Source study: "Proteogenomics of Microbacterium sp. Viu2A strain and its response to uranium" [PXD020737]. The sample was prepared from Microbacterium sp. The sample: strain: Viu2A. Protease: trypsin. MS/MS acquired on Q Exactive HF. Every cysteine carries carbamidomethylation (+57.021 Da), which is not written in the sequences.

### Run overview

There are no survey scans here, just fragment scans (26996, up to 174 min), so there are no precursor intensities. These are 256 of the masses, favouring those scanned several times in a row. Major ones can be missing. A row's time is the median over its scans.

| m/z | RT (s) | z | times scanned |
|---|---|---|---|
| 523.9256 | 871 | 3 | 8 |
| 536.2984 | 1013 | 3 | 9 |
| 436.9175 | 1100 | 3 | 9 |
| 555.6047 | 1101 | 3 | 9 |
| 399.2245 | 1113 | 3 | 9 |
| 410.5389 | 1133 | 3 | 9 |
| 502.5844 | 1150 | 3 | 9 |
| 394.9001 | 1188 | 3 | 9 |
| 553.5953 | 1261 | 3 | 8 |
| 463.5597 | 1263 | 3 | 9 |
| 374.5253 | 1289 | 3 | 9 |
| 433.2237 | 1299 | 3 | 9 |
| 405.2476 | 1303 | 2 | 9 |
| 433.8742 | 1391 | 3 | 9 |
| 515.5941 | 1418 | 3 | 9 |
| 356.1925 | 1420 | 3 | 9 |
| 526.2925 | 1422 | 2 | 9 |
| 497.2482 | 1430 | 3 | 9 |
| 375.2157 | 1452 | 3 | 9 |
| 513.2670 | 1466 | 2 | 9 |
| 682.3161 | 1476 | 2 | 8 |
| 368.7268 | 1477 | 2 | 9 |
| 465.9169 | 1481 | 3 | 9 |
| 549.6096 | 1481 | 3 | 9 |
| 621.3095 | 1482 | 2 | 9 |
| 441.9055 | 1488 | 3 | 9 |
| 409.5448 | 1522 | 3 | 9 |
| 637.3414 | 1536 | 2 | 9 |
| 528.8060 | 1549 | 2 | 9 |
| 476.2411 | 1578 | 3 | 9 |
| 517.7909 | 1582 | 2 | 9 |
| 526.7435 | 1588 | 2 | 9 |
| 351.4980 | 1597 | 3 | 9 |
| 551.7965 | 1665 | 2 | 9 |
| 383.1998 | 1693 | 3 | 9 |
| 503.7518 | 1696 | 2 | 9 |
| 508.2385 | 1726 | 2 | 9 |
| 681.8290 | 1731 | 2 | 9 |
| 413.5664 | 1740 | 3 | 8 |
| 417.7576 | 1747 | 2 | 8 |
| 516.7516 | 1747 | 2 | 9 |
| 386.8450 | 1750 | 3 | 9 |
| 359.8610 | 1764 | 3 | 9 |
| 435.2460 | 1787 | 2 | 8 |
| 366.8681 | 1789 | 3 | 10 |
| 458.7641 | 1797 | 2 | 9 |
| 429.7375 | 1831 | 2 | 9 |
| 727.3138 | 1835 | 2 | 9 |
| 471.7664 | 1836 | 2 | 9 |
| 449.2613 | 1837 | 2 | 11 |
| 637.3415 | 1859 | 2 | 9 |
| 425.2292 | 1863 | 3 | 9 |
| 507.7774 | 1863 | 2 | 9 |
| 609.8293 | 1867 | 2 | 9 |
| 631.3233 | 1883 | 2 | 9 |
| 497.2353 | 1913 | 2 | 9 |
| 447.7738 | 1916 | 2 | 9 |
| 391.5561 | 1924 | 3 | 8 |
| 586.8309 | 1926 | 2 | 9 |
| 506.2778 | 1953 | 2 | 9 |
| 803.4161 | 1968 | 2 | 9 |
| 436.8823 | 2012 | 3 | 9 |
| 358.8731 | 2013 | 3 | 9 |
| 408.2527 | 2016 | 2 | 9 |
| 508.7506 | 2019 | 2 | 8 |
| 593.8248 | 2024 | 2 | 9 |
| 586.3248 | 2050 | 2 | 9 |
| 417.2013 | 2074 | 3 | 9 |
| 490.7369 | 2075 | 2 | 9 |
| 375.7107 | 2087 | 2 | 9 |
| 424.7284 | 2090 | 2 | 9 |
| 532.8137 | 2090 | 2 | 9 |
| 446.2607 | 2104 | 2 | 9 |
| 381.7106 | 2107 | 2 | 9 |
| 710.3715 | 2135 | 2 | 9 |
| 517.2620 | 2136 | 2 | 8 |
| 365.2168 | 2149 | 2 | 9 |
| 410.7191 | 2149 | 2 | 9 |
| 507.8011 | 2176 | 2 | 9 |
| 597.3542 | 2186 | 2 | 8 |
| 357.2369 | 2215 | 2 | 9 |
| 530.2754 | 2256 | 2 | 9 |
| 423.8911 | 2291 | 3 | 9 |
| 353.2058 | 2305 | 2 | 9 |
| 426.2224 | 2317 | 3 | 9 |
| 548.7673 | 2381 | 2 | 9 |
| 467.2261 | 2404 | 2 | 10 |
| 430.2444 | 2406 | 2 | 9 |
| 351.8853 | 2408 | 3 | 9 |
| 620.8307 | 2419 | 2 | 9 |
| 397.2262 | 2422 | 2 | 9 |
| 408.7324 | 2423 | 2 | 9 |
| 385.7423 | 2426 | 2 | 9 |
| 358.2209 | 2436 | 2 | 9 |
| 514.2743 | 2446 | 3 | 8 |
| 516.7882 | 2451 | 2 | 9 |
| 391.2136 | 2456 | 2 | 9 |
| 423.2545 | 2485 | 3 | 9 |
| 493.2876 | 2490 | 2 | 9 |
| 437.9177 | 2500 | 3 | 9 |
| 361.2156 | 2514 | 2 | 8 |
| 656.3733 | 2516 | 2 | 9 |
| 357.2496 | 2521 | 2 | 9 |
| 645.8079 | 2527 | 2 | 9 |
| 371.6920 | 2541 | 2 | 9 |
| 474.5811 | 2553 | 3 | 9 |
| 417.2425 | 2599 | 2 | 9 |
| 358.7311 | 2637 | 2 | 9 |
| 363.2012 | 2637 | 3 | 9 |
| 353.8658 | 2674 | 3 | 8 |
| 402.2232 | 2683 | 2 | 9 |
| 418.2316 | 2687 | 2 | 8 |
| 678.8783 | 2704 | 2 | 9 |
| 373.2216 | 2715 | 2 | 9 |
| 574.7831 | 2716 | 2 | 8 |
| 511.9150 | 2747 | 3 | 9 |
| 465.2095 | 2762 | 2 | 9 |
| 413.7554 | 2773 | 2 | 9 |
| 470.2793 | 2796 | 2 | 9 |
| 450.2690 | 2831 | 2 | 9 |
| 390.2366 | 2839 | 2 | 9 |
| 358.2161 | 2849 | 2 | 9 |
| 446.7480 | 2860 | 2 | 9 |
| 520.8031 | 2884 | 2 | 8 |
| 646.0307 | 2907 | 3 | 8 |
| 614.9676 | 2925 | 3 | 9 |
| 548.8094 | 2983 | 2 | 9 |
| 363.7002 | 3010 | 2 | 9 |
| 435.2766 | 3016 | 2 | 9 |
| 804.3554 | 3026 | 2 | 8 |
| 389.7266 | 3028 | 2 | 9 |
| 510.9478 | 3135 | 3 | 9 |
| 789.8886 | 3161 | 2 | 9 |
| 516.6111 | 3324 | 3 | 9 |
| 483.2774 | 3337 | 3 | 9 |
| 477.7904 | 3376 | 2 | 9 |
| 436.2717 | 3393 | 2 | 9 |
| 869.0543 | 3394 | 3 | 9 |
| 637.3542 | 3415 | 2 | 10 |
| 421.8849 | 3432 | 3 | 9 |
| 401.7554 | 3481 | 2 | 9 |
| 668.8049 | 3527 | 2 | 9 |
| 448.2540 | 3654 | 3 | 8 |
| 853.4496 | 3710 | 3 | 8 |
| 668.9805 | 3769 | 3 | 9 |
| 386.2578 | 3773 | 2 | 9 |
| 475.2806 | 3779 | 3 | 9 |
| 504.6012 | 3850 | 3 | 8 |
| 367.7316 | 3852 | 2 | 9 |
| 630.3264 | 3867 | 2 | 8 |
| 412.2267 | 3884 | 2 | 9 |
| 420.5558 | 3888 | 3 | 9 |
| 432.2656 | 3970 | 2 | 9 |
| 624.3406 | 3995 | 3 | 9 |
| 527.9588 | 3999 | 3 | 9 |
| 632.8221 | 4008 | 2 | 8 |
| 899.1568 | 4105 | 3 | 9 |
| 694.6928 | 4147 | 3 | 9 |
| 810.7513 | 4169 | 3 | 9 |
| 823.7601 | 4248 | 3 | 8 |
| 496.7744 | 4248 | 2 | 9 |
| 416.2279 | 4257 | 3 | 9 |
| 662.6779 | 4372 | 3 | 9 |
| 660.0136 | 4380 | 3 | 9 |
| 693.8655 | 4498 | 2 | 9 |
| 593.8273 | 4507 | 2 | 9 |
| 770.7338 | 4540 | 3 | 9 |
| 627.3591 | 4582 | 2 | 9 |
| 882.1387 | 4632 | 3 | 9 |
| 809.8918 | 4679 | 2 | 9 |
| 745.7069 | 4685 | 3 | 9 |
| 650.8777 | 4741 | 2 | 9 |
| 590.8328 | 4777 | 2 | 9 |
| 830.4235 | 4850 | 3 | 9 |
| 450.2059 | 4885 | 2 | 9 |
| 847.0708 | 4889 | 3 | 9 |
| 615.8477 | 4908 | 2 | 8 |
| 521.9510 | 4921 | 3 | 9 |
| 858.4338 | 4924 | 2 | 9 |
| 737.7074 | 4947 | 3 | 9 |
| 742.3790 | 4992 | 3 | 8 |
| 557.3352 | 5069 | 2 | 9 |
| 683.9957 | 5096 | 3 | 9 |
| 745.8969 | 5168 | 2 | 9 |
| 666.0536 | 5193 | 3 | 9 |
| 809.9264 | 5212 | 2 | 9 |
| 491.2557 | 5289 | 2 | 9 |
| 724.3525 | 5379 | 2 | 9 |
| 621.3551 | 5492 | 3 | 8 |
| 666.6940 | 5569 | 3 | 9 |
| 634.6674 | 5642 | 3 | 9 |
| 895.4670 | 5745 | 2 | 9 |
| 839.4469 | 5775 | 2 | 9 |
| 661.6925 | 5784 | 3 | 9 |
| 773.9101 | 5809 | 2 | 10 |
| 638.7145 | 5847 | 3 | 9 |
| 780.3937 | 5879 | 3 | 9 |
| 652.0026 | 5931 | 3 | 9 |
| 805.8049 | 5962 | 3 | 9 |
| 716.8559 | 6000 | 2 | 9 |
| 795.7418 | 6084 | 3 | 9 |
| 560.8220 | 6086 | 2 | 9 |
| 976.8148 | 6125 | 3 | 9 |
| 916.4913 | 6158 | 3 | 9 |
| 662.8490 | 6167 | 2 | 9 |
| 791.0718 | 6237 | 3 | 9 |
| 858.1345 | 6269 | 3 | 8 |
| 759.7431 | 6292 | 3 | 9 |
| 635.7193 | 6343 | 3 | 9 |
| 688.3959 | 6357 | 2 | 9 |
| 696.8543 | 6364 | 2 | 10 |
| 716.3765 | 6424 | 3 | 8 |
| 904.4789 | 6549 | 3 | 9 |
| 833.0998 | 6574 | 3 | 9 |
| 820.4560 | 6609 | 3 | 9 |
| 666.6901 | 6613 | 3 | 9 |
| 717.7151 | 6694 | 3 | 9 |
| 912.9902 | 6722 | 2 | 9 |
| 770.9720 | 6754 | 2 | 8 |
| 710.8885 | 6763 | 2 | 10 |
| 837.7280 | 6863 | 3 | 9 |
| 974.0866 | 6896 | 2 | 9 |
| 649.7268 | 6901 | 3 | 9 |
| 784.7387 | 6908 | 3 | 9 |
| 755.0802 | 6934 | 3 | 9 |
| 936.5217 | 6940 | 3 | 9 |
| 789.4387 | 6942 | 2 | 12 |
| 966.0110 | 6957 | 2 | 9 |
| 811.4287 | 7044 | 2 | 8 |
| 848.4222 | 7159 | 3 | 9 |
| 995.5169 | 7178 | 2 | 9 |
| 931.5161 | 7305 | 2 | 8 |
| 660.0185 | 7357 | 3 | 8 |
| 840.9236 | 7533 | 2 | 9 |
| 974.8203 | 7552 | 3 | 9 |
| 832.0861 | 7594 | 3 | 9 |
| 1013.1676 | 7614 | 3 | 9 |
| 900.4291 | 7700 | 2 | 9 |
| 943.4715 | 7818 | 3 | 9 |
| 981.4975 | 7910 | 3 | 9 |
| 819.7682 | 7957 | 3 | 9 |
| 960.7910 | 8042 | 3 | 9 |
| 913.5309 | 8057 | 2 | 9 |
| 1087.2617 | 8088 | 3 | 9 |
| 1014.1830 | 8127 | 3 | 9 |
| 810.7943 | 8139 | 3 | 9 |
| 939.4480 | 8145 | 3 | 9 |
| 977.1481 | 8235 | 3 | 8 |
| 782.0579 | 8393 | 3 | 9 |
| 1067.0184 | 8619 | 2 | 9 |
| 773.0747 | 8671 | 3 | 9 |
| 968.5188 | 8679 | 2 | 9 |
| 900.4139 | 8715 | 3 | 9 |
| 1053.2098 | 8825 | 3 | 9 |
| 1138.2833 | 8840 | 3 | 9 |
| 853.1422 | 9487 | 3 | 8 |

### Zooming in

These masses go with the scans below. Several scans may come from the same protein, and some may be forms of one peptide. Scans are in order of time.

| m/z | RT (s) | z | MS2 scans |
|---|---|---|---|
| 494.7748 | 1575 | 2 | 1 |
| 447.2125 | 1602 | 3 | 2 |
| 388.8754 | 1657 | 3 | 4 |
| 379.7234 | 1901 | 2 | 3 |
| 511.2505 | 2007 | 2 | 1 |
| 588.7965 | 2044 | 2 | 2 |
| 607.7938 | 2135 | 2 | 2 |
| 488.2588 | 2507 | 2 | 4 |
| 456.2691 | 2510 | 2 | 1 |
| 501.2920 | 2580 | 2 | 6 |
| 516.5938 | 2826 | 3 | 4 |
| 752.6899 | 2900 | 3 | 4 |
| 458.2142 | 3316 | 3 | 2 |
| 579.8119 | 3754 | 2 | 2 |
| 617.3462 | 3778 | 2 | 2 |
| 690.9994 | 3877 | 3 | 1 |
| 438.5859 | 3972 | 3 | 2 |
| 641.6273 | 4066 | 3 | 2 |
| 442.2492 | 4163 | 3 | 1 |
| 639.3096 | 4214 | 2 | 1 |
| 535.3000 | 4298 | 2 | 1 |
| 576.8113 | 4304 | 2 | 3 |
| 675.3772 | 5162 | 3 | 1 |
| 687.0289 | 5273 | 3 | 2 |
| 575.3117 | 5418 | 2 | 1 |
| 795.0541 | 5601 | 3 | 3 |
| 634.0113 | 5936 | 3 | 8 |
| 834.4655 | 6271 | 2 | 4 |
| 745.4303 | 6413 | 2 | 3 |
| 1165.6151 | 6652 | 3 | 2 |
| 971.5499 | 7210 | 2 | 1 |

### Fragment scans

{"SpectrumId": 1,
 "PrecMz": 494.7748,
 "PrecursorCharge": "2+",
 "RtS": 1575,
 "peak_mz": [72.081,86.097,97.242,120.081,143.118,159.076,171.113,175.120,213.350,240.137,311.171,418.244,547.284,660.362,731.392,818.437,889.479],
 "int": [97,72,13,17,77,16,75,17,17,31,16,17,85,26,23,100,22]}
Peptide candidates:
#1 VASAIETAAR (very high, 99%)
Protein: Flavodoxin (MLI01_06350, A0A4Y4B5J9, Microbacterium maritypicum)
Peak identities: immonium V (72.081), immonium L/I (86.097), a2+ (143.118), int(AS) (159.076), b2+ (171.113), y1+ (175.120), b3-H2O+ (240.137), b4-H2O+ (311.171), y4+ (418.244), y5+ (547.284), y6+ (660.362), y7+ (731.392), y8+ (818.437), y9+ (889.479)

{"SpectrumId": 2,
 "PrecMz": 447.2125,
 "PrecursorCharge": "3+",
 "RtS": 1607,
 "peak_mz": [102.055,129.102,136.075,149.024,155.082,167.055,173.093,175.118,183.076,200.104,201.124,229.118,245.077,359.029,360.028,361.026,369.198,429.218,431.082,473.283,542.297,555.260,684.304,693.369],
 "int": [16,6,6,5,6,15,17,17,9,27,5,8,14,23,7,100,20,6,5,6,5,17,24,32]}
Peptide candidates:
#1 AQLDEVEADGHR (high, 90%)
Protein: L-serine dehydratase (PWF71_03410, A0AAJ5VCH3, Microbacterium maritypicum)
Peak identities: immonium E (102.055), y1+ (175.118), b2-NH3+ (183.076), b2+ (200.104), y3+ (369.198), y5+ (555.260), y6+ (684.304)

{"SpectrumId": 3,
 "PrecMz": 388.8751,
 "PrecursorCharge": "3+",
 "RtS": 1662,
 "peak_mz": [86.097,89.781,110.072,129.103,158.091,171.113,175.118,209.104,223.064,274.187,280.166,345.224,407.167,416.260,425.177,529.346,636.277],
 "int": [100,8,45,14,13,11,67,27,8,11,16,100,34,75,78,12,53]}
Peptide candidates:
#1 HAESPNLAAVR (very high, 99%)
Protein: Magnesium and cobalt transport protein CorA (NMQ05_00795, A0ACD4B5Y4, Microbacterium maritypicum)
Peak identities: immonium L/I (86.097), immonium H (110.072), y1-NH3+ (158.091), int(AV) (171.113), y1+ (175.118), b2+ (209.104), y2+ (274.187), y3+ (345.224), b4-H2O+ (407.167), y4+ (416.260), b4+ (425.177), y5+ (529.346), b6+ (636.277)

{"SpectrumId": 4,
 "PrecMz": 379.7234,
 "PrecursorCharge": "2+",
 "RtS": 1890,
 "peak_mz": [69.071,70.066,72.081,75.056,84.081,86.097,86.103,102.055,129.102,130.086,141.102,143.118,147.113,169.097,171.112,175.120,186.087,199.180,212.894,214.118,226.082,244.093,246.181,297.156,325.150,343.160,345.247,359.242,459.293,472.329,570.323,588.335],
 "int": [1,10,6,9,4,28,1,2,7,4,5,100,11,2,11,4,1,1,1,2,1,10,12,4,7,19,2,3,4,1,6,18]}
Peptide candidates:
#1 GIENVVK (very high, 99%)
Protein: 50S ribosomal protein L28 (rpmB, A0ACD4B566, Microbacterium maritypicum)
Peak identities: immonium V (72.081), immonium K-NH3 (84.081), immonium L/I (86.097), immonium E (102.055), y1-H2O+ (129.102), y1-NH3+ (130.086), a2+ (143.118), y1+ (147.113), b2+ (171.112), int(NV) (214.118), int(EN-H2O) (226.082), int(EN) (244.093), y2+ (246.181), int(ENV-H2O) (325.150), int(ENV) (343.160), y3+ (345.247), y4+ (459.293), y5-H2O+ (570.323), y5+ (588.335)

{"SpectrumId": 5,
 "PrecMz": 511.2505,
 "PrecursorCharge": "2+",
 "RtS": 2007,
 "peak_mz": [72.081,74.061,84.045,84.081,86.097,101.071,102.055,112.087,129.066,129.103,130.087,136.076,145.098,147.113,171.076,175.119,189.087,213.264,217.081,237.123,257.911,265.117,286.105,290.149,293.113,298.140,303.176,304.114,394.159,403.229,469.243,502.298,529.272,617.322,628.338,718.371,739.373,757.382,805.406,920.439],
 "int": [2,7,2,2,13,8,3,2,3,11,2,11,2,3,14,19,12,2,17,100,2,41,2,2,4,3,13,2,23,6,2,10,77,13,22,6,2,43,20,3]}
Peptide candidates:
#1 TYEVPEAGR (very high, 99%)
Protein: DNA gyrase subunit A (gyrA, A0A4Y4B5T4, Microbacterium maritypicum)
Peak identities: immonium V (72.081), a1+ (74.061), immonium E-H2O (84.045), int(AG-CO) (101.071), immonium E (102.055), immonium R-NH3 (112.087), int(AG) (129.066), immonium Y (136.076), y1+ (175.119), a2+ (237.123), b2+ (265.117), int(YE) (293.113), int(PEA) (298.140), y3+ (303.176), b3+ (394.159), y5+ (529.272), y6+ (628.338), y7-H2O+ (739.373), y7+ (757.382), y8+ (920.439)

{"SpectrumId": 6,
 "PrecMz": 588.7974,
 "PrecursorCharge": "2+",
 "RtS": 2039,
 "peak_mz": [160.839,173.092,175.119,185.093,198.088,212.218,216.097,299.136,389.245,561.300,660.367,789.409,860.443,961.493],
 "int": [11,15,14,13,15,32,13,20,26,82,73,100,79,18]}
Peptide candidates:
#1 GGTTAEVGDTLR (very high, 99%)
Protein: DUF11 domain-containing protein (F6W70_02425, A0AAD3X4N1, Microbacterium maritypicum)
Peak identities: int(TA) (173.092), y1+ (175.119), b3-H2O+ (198.088), b3+ (216.097), b4-H2O+ (299.136), y3+ (389.245), y5+ (561.300), y6+ (660.367), y7+ (789.409), y8+ (860.443), y9+ (961.493)

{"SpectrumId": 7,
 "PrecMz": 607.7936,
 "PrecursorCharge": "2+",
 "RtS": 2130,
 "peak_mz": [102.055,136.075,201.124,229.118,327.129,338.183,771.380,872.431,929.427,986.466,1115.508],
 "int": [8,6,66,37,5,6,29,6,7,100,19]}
Peptide candidates:
#1 VEGGTYGNVYR (very high, 99%)
Protein: GTPase Obg (obgE, A0AAJ5VDY9, Microbacterium maritypicum)
Peak identities: immonium E (102.055), immonium Y (136.075), a2+ (201.124), b2+ (229.118), y2+ (338.183), y6+ (771.380), y7+ (872.431), y9+ (986.466), y10+ (1115.508)

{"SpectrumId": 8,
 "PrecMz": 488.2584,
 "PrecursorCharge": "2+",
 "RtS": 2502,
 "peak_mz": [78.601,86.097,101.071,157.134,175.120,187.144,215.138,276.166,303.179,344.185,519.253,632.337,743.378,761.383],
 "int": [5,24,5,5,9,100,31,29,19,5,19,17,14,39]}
Peptide candidates:
#1 TLELTDAGR (very high, 99%)
Protein: DtxR family transcriptional regulator (F6W70_04060, A0A4Y4B1N6, Microbacterium maritypicum)
Peak identities: immonium L/I (86.097), y1+ (175.120), a2+ (187.144), b2+ (215.138), y3+ (303.179), b3+ (344.185), y5+ (519.253), y6+ (632.337), y7-H2O+ (743.378), y7+ (761.383)

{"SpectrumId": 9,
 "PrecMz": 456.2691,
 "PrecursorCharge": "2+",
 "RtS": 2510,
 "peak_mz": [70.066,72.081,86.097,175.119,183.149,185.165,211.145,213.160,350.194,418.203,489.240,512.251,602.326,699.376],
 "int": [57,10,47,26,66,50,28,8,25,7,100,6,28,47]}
Peptide candidates:
#1 LVPLAGADR (very high, 99%)
Protein: Sugar phosphate nucleotidyltransferase (NMQ05_06225, A0ACD4B9V6, Microbacterium maritypicum)
Peak identities: immonium P (70.066), immonium V (72.081), immonium L/I (86.097), y1+ (175.119), int(PL-CO) (183.149), a2+ (185.165), int(PL) (211.145), b2+ (213.160), y7++ (350.194), y4+ (418.203), y5+ (489.240), y6+ (602.326), y7+ (699.376)

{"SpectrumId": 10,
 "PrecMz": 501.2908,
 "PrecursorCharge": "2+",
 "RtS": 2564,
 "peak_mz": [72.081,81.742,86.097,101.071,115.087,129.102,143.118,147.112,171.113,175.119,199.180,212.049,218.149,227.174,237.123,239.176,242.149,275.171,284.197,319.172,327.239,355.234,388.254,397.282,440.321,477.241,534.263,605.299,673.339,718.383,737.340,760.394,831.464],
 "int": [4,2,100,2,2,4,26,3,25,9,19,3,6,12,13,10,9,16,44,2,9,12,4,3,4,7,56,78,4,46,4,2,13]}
Peptide candidates:
#1 GIILAGGTGSR (very high, 99%)
Protein: Glucose-1-phosphate thymidylyltransferase RfbA (rfbA, A0ACD4B2Y3, Microbacterium maritypicum)
Peak identities: immonium L/I (86.097), a2+ (143.118), b2+ (171.113), y1+ (175.119), int(II-CO) (199.180), int(II) (227.174), int(LAG) (242.149), b3+ (284.197), y3+ (319.172), int(ILAG) (355.234), b4+ (397.282), y5+ (477.241), y6+ (534.263), y7+ (605.299), y8+ (718.383), y9+ (831.464)

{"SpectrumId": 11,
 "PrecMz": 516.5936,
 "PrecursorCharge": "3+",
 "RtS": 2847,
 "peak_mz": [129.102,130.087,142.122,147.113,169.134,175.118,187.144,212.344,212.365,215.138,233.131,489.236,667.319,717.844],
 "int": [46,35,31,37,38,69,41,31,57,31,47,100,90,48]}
Peptide candidates:
#1 ITGIADIRDESSDR (high, 90%)
Protein: DNA gyrase subunit A (gyrA, A0A4Y4B5T4, Microbacterium maritypicum)
Peak identities: y1+ (175.118), a2+ (187.144), b2+ (215.138), y8++ (489.236), y12++ (667.319), y13++ (717.844)

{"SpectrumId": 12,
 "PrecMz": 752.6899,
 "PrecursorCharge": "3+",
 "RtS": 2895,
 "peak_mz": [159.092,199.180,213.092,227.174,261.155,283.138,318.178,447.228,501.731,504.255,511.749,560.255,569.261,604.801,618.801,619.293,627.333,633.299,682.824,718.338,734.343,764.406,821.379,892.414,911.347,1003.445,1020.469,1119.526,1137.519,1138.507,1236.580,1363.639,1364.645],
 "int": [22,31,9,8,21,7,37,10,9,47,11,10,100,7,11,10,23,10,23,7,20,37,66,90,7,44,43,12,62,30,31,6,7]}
Peptide candidates:
#1 LLERDHEEDVQASTEWGNK (very high, 99%)
Protein: PspA/IM30 family protein (F6W70_06225, A0AAD3X4A0, Microbacterium maritypicum)
Peak identities: immonium W (159.092), a2+ (199.180), b2+ (227.174), y2+ (261.155), y3+ (318.178), b7++ (447.228), y9-H2O++ (501.731), y4+ (504.255), b8++ (511.749), b9-H2O++ (560.255), b9++ (569.261), b10++ (618.801), y5+ (633.299), b11++ (682.824), b12++ (718.338), y6+ (734.343), b6+ (764.406), y7+ (821.379), y8+ (892.414), y9-NH3+ (1003.445), y9+ (1020.469), y10+ (1119.526), b9+ (1137.519), b10+ (1236.580), b11+ (1364.645)

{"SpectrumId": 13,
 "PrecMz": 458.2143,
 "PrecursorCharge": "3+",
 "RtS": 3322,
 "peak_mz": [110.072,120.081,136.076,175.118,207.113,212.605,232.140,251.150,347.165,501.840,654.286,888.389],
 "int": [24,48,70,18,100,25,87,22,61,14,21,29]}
Peptide candidates:
#1 SFLHYAGSYDGR (high, 90%)
Protein: Putative phenylacetic acid degradation protein PaaC/phenylacetate-CoA oxygenase, PaaI subunit (MLI01_12830, A0A4Y4B3R9, Microbacterium maritypicum)
Peak identities: immonium H (110.072), immonium F (120.081), immonium Y (136.076), y1+ (175.118), a2+ (207.113), y2+ (232.140), int(LH) (251.150), y3+ (347.165), y6+ (654.286), y8+ (888.389)

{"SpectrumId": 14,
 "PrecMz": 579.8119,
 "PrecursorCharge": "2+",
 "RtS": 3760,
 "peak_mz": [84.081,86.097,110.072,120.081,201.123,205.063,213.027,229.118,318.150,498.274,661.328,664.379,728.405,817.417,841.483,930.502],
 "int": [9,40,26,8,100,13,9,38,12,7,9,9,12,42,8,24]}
Peptide candidates:
#1 DILGVYHVDK (high, 90%)
Protein: UPF0182 protein F6W70_05645 (F6W70_05645, A0AAD3ZZE3, Microbacterium maritypicum)
Peak identities: immonium K-NH3 (84.081), immonium L/I (86.097), immonium H (110.072), a2+ (201.123), b2+ (229.118), y5+ (661.328), y7+ (817.417), y8+ (930.502)

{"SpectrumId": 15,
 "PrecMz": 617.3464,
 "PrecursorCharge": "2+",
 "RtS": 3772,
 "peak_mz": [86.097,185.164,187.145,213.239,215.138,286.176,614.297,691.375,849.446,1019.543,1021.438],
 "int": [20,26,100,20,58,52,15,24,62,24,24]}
Peptide candidates:
#1 TLAVGTPASAFAK (high, 90%)
Protein: 2-oxoglutarate dehydrogenase (MLI01_01790, A0A4Y4B530, Microbacterium maritypicum)
Peak identities: immonium L/I (86.097), a2+ (187.145), b2+ (215.138), b3+ (286.176), y7+ (691.375), y9+ (849.446), y11+ (1019.543)

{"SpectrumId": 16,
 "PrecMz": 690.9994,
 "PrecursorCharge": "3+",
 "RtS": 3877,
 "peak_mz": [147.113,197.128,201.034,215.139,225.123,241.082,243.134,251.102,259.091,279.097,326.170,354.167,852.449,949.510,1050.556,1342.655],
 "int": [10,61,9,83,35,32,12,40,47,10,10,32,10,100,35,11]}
Peptide candidates:
#1 ELEELDYETPANSGFTKK (high, 90%)
Protein: 30S ribosomal protein S2 (rpsB, A0ACD4B1K3, Microbacterium maritypicum)
Peak identities: y1+ (147.113), a2+ (215.139), b2-H2O+ (225.123), int(EE-H2O) (241.082), b2+ (243.134), int(DY-CO) (251.102), int(EE) (259.091), int(DY) (279.097), b3-H2O+ (354.167), y8+ (852.449), y9+ (949.510), y10+ (1050.556), y12+ (1342.655)

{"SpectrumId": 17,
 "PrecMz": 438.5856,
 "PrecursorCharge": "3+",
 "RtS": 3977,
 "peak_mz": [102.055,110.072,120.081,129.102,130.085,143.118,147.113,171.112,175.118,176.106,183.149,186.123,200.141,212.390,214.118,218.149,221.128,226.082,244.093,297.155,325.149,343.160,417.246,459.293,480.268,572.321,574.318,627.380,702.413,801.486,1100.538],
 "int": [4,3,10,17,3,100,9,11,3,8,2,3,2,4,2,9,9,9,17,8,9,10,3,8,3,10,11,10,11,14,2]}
Compared with scan 4, the neutral mass is about 555.30 Da heavier. Shared peaks include that scan's b2+ and y1+. Shifted by that mass: that scan's y2+ to 801.486 (y7+ here).
Peptide candidates:
#1 GIENVVKDLQAK (very high, 99%)
Protein: 50S ribosomal protein L28 (rpmB, A0ACD4B566, Microbacterium maritypicum)
Peak identities: immonium E (102.055), y1-H2O+ (129.102), y1-NH3+ (130.085), a2+ (143.118), y1+ (147.113), b2+ (171.112), int(NV-CO) (186.123), y2-H2O+ (200.141), int(NV) (214.118), y2+ (218.149), int(EN-H2O) (226.082), int(EN) (244.093), int(ENV-H2O) (325.149), int(ENV) (343.160), y4+ (459.293), y10++ (572.321), y5+ (574.318), y6+ (702.413), y7+ (801.486)

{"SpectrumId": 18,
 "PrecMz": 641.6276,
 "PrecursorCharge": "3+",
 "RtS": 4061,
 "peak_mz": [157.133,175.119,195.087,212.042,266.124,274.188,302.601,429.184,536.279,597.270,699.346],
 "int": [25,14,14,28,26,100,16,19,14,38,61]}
Peptide candidates:
#1 GHAYPAPDGSGDVYFDVR (high, 90%)
Protein: Cysteine--tRNA ligase (cysS, A0AAJ5SI52, Microbacterium maritypicum)
Peak identities: y1+ (175.119), b2+ (195.087), b3+ (266.124), y2+ (274.188), b4+ (429.184), y4+ (536.279), b6+ (597.270), y5+ (699.346)

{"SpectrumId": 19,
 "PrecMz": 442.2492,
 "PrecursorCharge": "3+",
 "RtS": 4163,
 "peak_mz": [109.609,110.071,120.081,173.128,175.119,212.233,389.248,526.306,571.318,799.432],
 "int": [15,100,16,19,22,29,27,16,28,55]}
Peptide candidates:
#1 SLRDVLDHTIR (high, 90%)
Protein: Magnesium and cobalt transport protein CorA (NMQ05_00795, A0ACD4B5Y4, Microbacterium maritypicum)
Peak identities: immonium H (110.071), a2+ (173.128), y1+ (175.119), y3+ (389.248), y4+ (526.306), b5+ (571.318), b7+ (799.432)

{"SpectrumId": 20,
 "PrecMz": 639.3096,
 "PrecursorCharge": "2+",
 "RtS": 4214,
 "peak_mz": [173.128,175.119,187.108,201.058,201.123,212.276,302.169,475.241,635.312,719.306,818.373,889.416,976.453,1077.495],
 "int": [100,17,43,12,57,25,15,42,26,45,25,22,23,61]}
Peptide candidates:
#1 SITSAVEDGWGR (very high, 99%)
Protein: Protein translocase subunit SecD (secD, A0AAD4A056, Microbacterium maritypicum)
Peak identities: a2+ (173.128), y1+ (175.119), b2+ (201.123), b3+ (302.169), y4+ (475.241), y6+ (719.306), y7+ (818.373), y8+ (889.416), y9+ (976.453), y10+ (1077.495)

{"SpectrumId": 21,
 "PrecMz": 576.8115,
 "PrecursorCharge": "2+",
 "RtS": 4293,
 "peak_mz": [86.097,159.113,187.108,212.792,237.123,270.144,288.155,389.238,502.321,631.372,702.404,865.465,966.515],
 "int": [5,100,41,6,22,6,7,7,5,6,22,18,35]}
Peptide candidates:
#1 SVTYAELLEK (very high, 99%)
Protein: 50S ribosomal protein L13 (rplM, A0ACD4B998, Microbacterium maritypicum)
Peak identities: immonium L/I (86.097), a2+ (159.113), b2+ (187.108), b3-H2O+ (270.144), b3+ (288.155), y3+ (389.238), y4+ (502.321), y5+ (631.372), y6+ (702.404), y7+ (865.465), y8+ (966.515)

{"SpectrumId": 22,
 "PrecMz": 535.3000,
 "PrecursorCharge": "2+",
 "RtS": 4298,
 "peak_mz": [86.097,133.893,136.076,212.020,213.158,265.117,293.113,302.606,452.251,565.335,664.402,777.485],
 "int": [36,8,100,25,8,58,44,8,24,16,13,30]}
Peptide candidates:
#1 YELVIYAAK (very high, 99%)
Protein: DNA-directed RNA polymerase subunit omega (rpoZ, A0A4Y4BA48, Microbacterium maritypicum)
Peak identities: immonium L/I (86.097), immonium Y (136.076), int(LV) (213.158), a2+ (265.117), b2+ (293.113), y4+ (452.251), y5+ (565.335), y6+ (664.402), y7+ (777.485)

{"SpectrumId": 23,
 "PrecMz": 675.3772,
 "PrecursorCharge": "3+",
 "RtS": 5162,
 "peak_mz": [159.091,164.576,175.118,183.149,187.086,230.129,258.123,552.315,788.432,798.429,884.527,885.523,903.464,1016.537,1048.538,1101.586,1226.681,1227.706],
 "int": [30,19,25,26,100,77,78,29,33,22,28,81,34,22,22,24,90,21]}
Peptide candidates:
#1 KAEQLEVPILDHVYITR (high, 90%)
Protein: FAD-binding protein (NMQ05_03100, A0ACD4B7N3, Microbacterium maritypicum)
Peak identities: y1+ (175.118), y4+ (552.315), y6+ (788.432), b7+ (798.429), y7+ (903.464), y8+ (1016.537), y10+ (1226.681)

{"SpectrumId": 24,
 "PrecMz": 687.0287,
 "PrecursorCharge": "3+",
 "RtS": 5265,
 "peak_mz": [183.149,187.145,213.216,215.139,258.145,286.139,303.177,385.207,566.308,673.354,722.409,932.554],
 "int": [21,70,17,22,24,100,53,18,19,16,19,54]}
Peptide candidates:
#1 DGLVIVSEDRTLELTDAGR (low, 60%)
Protein: DtxR family transcriptional regulator (F6W70_04060, A0A4Y4B1N6, Microbacterium maritypicum), if the peptide is right
Peak identities: int(TL-CO) (187.145), int(TL) (215.139), a3+ (258.145), b3+ (286.139), y3+ (303.177), b4+ (385.207), y10++ (566.308)

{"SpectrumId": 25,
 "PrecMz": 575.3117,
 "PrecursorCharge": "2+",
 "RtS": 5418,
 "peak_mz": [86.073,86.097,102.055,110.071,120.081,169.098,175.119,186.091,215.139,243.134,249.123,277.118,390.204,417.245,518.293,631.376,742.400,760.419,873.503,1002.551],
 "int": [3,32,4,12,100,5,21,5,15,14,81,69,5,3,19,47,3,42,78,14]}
Peptide candidates:
#1 FELELTIER (very high, 99%)
Protein: DNA-directed RNA polymerase subunit alpha (NMQ05_14460, A0ACD4B485, Microbacterium maritypicum)
Peak identities: immonium L/I (86.097), immonium E (102.055), immonium F (120.081), y1+ (175.119), int(LT) (215.139), int(EL) (243.134), a2+ (249.123), b2+ (277.118), b3+ (390.204), y3+ (417.245), y4+ (518.293), y5+ (631.376), y6+ (760.419), y7+ (873.503), y8+ (1002.551)

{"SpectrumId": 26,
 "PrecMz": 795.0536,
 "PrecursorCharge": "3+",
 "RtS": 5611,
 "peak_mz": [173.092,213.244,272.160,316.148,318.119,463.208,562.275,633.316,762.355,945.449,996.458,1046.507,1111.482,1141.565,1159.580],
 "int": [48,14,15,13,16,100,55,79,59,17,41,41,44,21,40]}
Peptide candidates:
#1 LSDGTEKDVTIIDSFEAVGACR (high, 90%)
Protein: Dihydroxy-acid dehydratase (ilvD, A0AAD3X7C0, Microbacterium maritypicum)
Peak identities: b3+ (316.148), y2-NH3+ (318.119), y4+ (463.208), y5+ (562.275), y6+ (633.316), y7+ (762.355), b9+ (945.449), y9+ (996.458), b10+ (1046.507), y10+ (1111.482), b11-H2O+ (1141.565), b11+ (1159.580)

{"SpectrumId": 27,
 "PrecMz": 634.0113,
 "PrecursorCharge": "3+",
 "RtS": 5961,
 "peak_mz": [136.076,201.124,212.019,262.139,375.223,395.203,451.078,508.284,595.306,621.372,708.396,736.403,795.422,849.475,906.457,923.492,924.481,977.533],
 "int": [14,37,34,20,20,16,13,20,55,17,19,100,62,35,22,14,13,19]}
Peptide candidates:
#1 SGIHIIDLQQSLGYIDK (very high, 99%)
Protein: 30S ribosomal protein S2 (rpsB, A0ACD4B1K3, Microbacterium maritypicum)
Peak identities: immonium Y (136.076), int(SL) (201.124), y2+ (262.139), y3+ (375.223), b4+ (395.203), b5+ (508.284), y5+ (595.306), b6+ (621.372), y6+ (708.396), b7+ (736.403), y7+ (795.422), b8+ (849.475), y8-NH3+ (906.457), y8+ (923.492), b9+ (977.533)

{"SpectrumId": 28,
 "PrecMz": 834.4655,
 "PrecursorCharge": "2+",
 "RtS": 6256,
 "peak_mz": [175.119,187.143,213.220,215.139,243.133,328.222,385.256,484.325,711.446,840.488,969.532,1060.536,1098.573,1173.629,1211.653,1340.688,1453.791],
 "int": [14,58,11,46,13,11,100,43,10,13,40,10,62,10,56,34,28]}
Peptide candidates:
#1 TILELEEENIVPLR (very high, 99%)
Protein: DtxR family transcriptional regulator (F6W70_04060, A0A4Y4B1N6, Microbacterium maritypicum)
Peak identities: y1+ (175.119), a2+ (187.143), b2+ (215.139), int(LE) (243.133), b3+ (328.222), y3+ (385.256), y4+ (484.325), y6+ (711.446), y7+ (840.488), y8+ (969.532), y9+ (1098.573), y10+ (1211.653), y11+ (1340.688), y12+ (1453.791)

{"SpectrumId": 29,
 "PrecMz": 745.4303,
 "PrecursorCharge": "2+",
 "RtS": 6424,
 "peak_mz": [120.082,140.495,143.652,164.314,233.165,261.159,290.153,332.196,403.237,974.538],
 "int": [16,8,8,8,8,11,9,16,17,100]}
Peptide candidates:
#1 LFAALPAIVAYGQR (high, 90%)
Protein: Citrate synthase (F6W70_01640, A0AAD3ZYN8, Microbacterium maritypicum)
Peak identities: immonium F (120.082), a2+ (233.165), b2+ (261.159), b3+ (332.196), b4+ (403.237), y9+ (974.538)

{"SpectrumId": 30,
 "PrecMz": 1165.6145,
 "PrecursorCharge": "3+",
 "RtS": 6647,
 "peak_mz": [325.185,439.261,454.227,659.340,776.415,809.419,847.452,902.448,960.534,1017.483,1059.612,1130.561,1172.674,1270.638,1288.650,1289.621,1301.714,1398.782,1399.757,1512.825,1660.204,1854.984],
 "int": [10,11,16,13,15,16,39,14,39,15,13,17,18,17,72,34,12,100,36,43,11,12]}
Peptide candidates:
#1 KTGSGEVTAADISAPAGVEIQNPELVIATLNETAK (high, 90%)
Protein: DNA-directed RNA polymerase subunit alpha (NMQ05_14460, A0ACD4B485, Microbacterium maritypicum)
Peak identities: int(PAGV) (325.185), int(NPEL) (454.227), b7+ (659.340), y7+ (776.415), y8+ (847.452), b10+ (902.448), y9+ (960.534), b11+ (1017.483), y10+ (1059.612), b12+ (1130.561), y11+ (1172.674), b14-H2O+ (1270.638), b14+ (1288.650), y12+ (1301.714), y13+ (1398.782), y14+ (1512.825)

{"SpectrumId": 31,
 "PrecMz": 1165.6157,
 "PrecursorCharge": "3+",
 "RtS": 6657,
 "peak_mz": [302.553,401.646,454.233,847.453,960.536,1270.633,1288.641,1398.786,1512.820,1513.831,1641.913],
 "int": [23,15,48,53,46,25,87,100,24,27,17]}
The same precursor as scan 30 and at about the same time. Shared peaks include scan 30's b14+, y8+, y9+, y13+ and y14+.
Peptide candidates:
#1 KTGSGEVTAADISAPAGVEIQNPELVIATLNETAK (low, 60%)
Protein: DNA-directed RNA polymerase subunit alpha (NMQ05_14460, A0ACD4B485, Microbacterium maritypicum), if the peptide is right
Peak identities: int(NPEL) (454.233), y8+ (847.453), y9+ (960.536), b14-H2O+ (1270.633), b14+ (1288.641), y13+ (1398.786), y14+ (1512.820), y14+ M+1 (1513.831)

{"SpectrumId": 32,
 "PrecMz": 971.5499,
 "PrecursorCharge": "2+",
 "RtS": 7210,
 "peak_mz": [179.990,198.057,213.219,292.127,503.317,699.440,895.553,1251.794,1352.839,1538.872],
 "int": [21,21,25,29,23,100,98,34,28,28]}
Peptide candidates:
#1 SGFLGETLELPVPVGTVVK (low, 60%)
Protein: GTPase Obg (obgE, A0AAJ5VDY9, Microbacterium maritypicum), if the peptide is right
Peak identities: b3+ (292.127), y5+ (503.317), y7+ (699.440), y9+ (895.553)

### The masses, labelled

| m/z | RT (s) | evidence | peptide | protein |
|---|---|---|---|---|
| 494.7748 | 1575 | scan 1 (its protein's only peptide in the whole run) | VASAIETAAR | Flavodoxin (A0A4Y4B5J9) (rests on one peptide) |
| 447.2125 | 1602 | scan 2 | AQLDEVEADGHR | L-serine dehydratase (A0AAJ5VCH3) |
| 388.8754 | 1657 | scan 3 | HAESPNLAAVR | Magnesium and cobalt transport protein CorA (A0ACD4B5Y4) |
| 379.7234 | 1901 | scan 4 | GIENVVK | rpmB |
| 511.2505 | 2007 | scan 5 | TYEVPEAGR | gyrA |
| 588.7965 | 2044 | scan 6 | GGTTAEVGDTLR | DUF11 domain-containing protein (A0AAD3X4N1) |
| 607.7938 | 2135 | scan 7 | VEGGTYGNVYR | obgE |
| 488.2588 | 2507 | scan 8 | TLELTDAGR | DtxR family transcriptional regulator (A0A4Y4B1N6) |
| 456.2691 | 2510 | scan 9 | LVPLAGADR | Sugar phosphate nucleotidyltransferase (A0ACD4B9V6) |
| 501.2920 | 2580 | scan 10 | GIILAGGTGSR | rfbA |
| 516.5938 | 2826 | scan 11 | ITGIADIRDESSDR | gyrA |
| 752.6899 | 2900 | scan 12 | LLERDHEEDVQASTEWGNK | PspA/IM30 family protein (A0AAD3X4A0) |
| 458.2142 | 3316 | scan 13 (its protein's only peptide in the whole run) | SFLHYAGSYDGR | Putative phenylacetic acid degradation protein PaaC/phenylacetate-CoA oxygenase, PaaI subunit (A0A4Y4B3R9) (rests on one peptide) |
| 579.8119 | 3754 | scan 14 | DILGVYHVDK | UPF0182 protein F6W70_05645 (A0AAD3ZZE3) |
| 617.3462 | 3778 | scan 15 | TLAVGTPASAFAK | 2-oxoglutarate dehydrogenase (A0A4Y4B530) |
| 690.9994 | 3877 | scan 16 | ELEELDYETPANSGFTKK | rpsB |
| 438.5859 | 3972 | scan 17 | GIENVVKDLQAK | rpmB |
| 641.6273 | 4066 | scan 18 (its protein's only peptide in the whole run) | GHAYPAPDGSGDVYFDVR | cysS (rests on one peptide) |
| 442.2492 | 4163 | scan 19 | SLRDVLDHTIR | Magnesium and cobalt transport protein CorA (A0ACD4B5Y4) |
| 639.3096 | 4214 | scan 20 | SITSAVEDGWGR | secD |
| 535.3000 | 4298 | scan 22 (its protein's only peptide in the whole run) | YELVIYAAK | rpoZ (rests on one peptide) |
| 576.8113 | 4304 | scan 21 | SVTYAELLEK | rplM |
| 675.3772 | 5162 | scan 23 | KAEQLEVPILDHVYITR | FAD-binding protein (A0ACD4B7N3) |
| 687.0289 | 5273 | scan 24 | DGLVIVSEDRTLELTDAGR (uncertain) | DtxR family transcriptional regulator (A0A4Y4B1N6), if the peptide is right |
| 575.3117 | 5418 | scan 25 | FELELTIER | DNA-directed RNA polymerase subunit alpha (A0ACD4B485) |
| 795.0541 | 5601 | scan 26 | LSDGTEKDVTIIDSFEAVGACR | ilvD |
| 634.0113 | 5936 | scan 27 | SGIHIIDLQQSLGYIDK | rpsB |
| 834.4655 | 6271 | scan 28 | TILELEEENIVPLR | DtxR family transcriptional regulator (A0A4Y4B1N6) |
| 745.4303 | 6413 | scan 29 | LFAALPAIVAYGQR | Citrate synthase (A0AAD3ZYN8) |
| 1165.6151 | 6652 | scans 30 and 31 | KTGSGEVTAADISAPAGVEIQNPELVIATLNETAK | DNA-directed RNA polymerase subunit alpha (A0ACD4B485) |
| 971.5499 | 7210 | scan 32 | SGFLGETLELPVPVGTVVK (uncertain) | obgE, if the peptide is right |

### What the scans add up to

- Scans 3 and 19: 2 peptides of Magnesium and cobalt transport protein CorA (NMQ05_00795, A0ACD4B5Y4, Microbacterium maritypicum). These scans cover residues 115-125 and 226-236 of its 334 residues.
- Scans 4 and 17: 2 peptides of 50S ribosomal protein L28 (rpmB, A0ACD4B566, Microbacterium maritypicum). These scans cover residues 63-74 of its 78 residues.
- Scans 5 and 11: 2 peptides of DNA gyrase subunit A (gyrA, A0A4Y4B5T4, Microbacterium maritypicum). These scans cover residues 296-309 and 582-590 of its 851 residues.
- Scans 8 and 28: 2 peptides of DtxR family transcriptional regulator (F6W70_04060, A0A4Y4B1N6, Microbacterium maritypicum). These scans cover residues 14-27 and 61-69 of its 233 residues. Scan 24 may belong here too.
- Scans 16 and 27: 2 peptides of 30S ribosomal protein S2 (rpsB, A0ACD4B1K3, Microbacterium maritypicum). These scans cover residues 36-52 and 116-133 of its 316 residues.
- Scans 25 and 30: 2 peptides of DNA-directed RNA polymerase subunit alpha (NMQ05_14460, A0ACD4B485, Microbacterium maritypicum). These scans cover residues 99-142 of its 329 residues. Scan 31 may belong here too.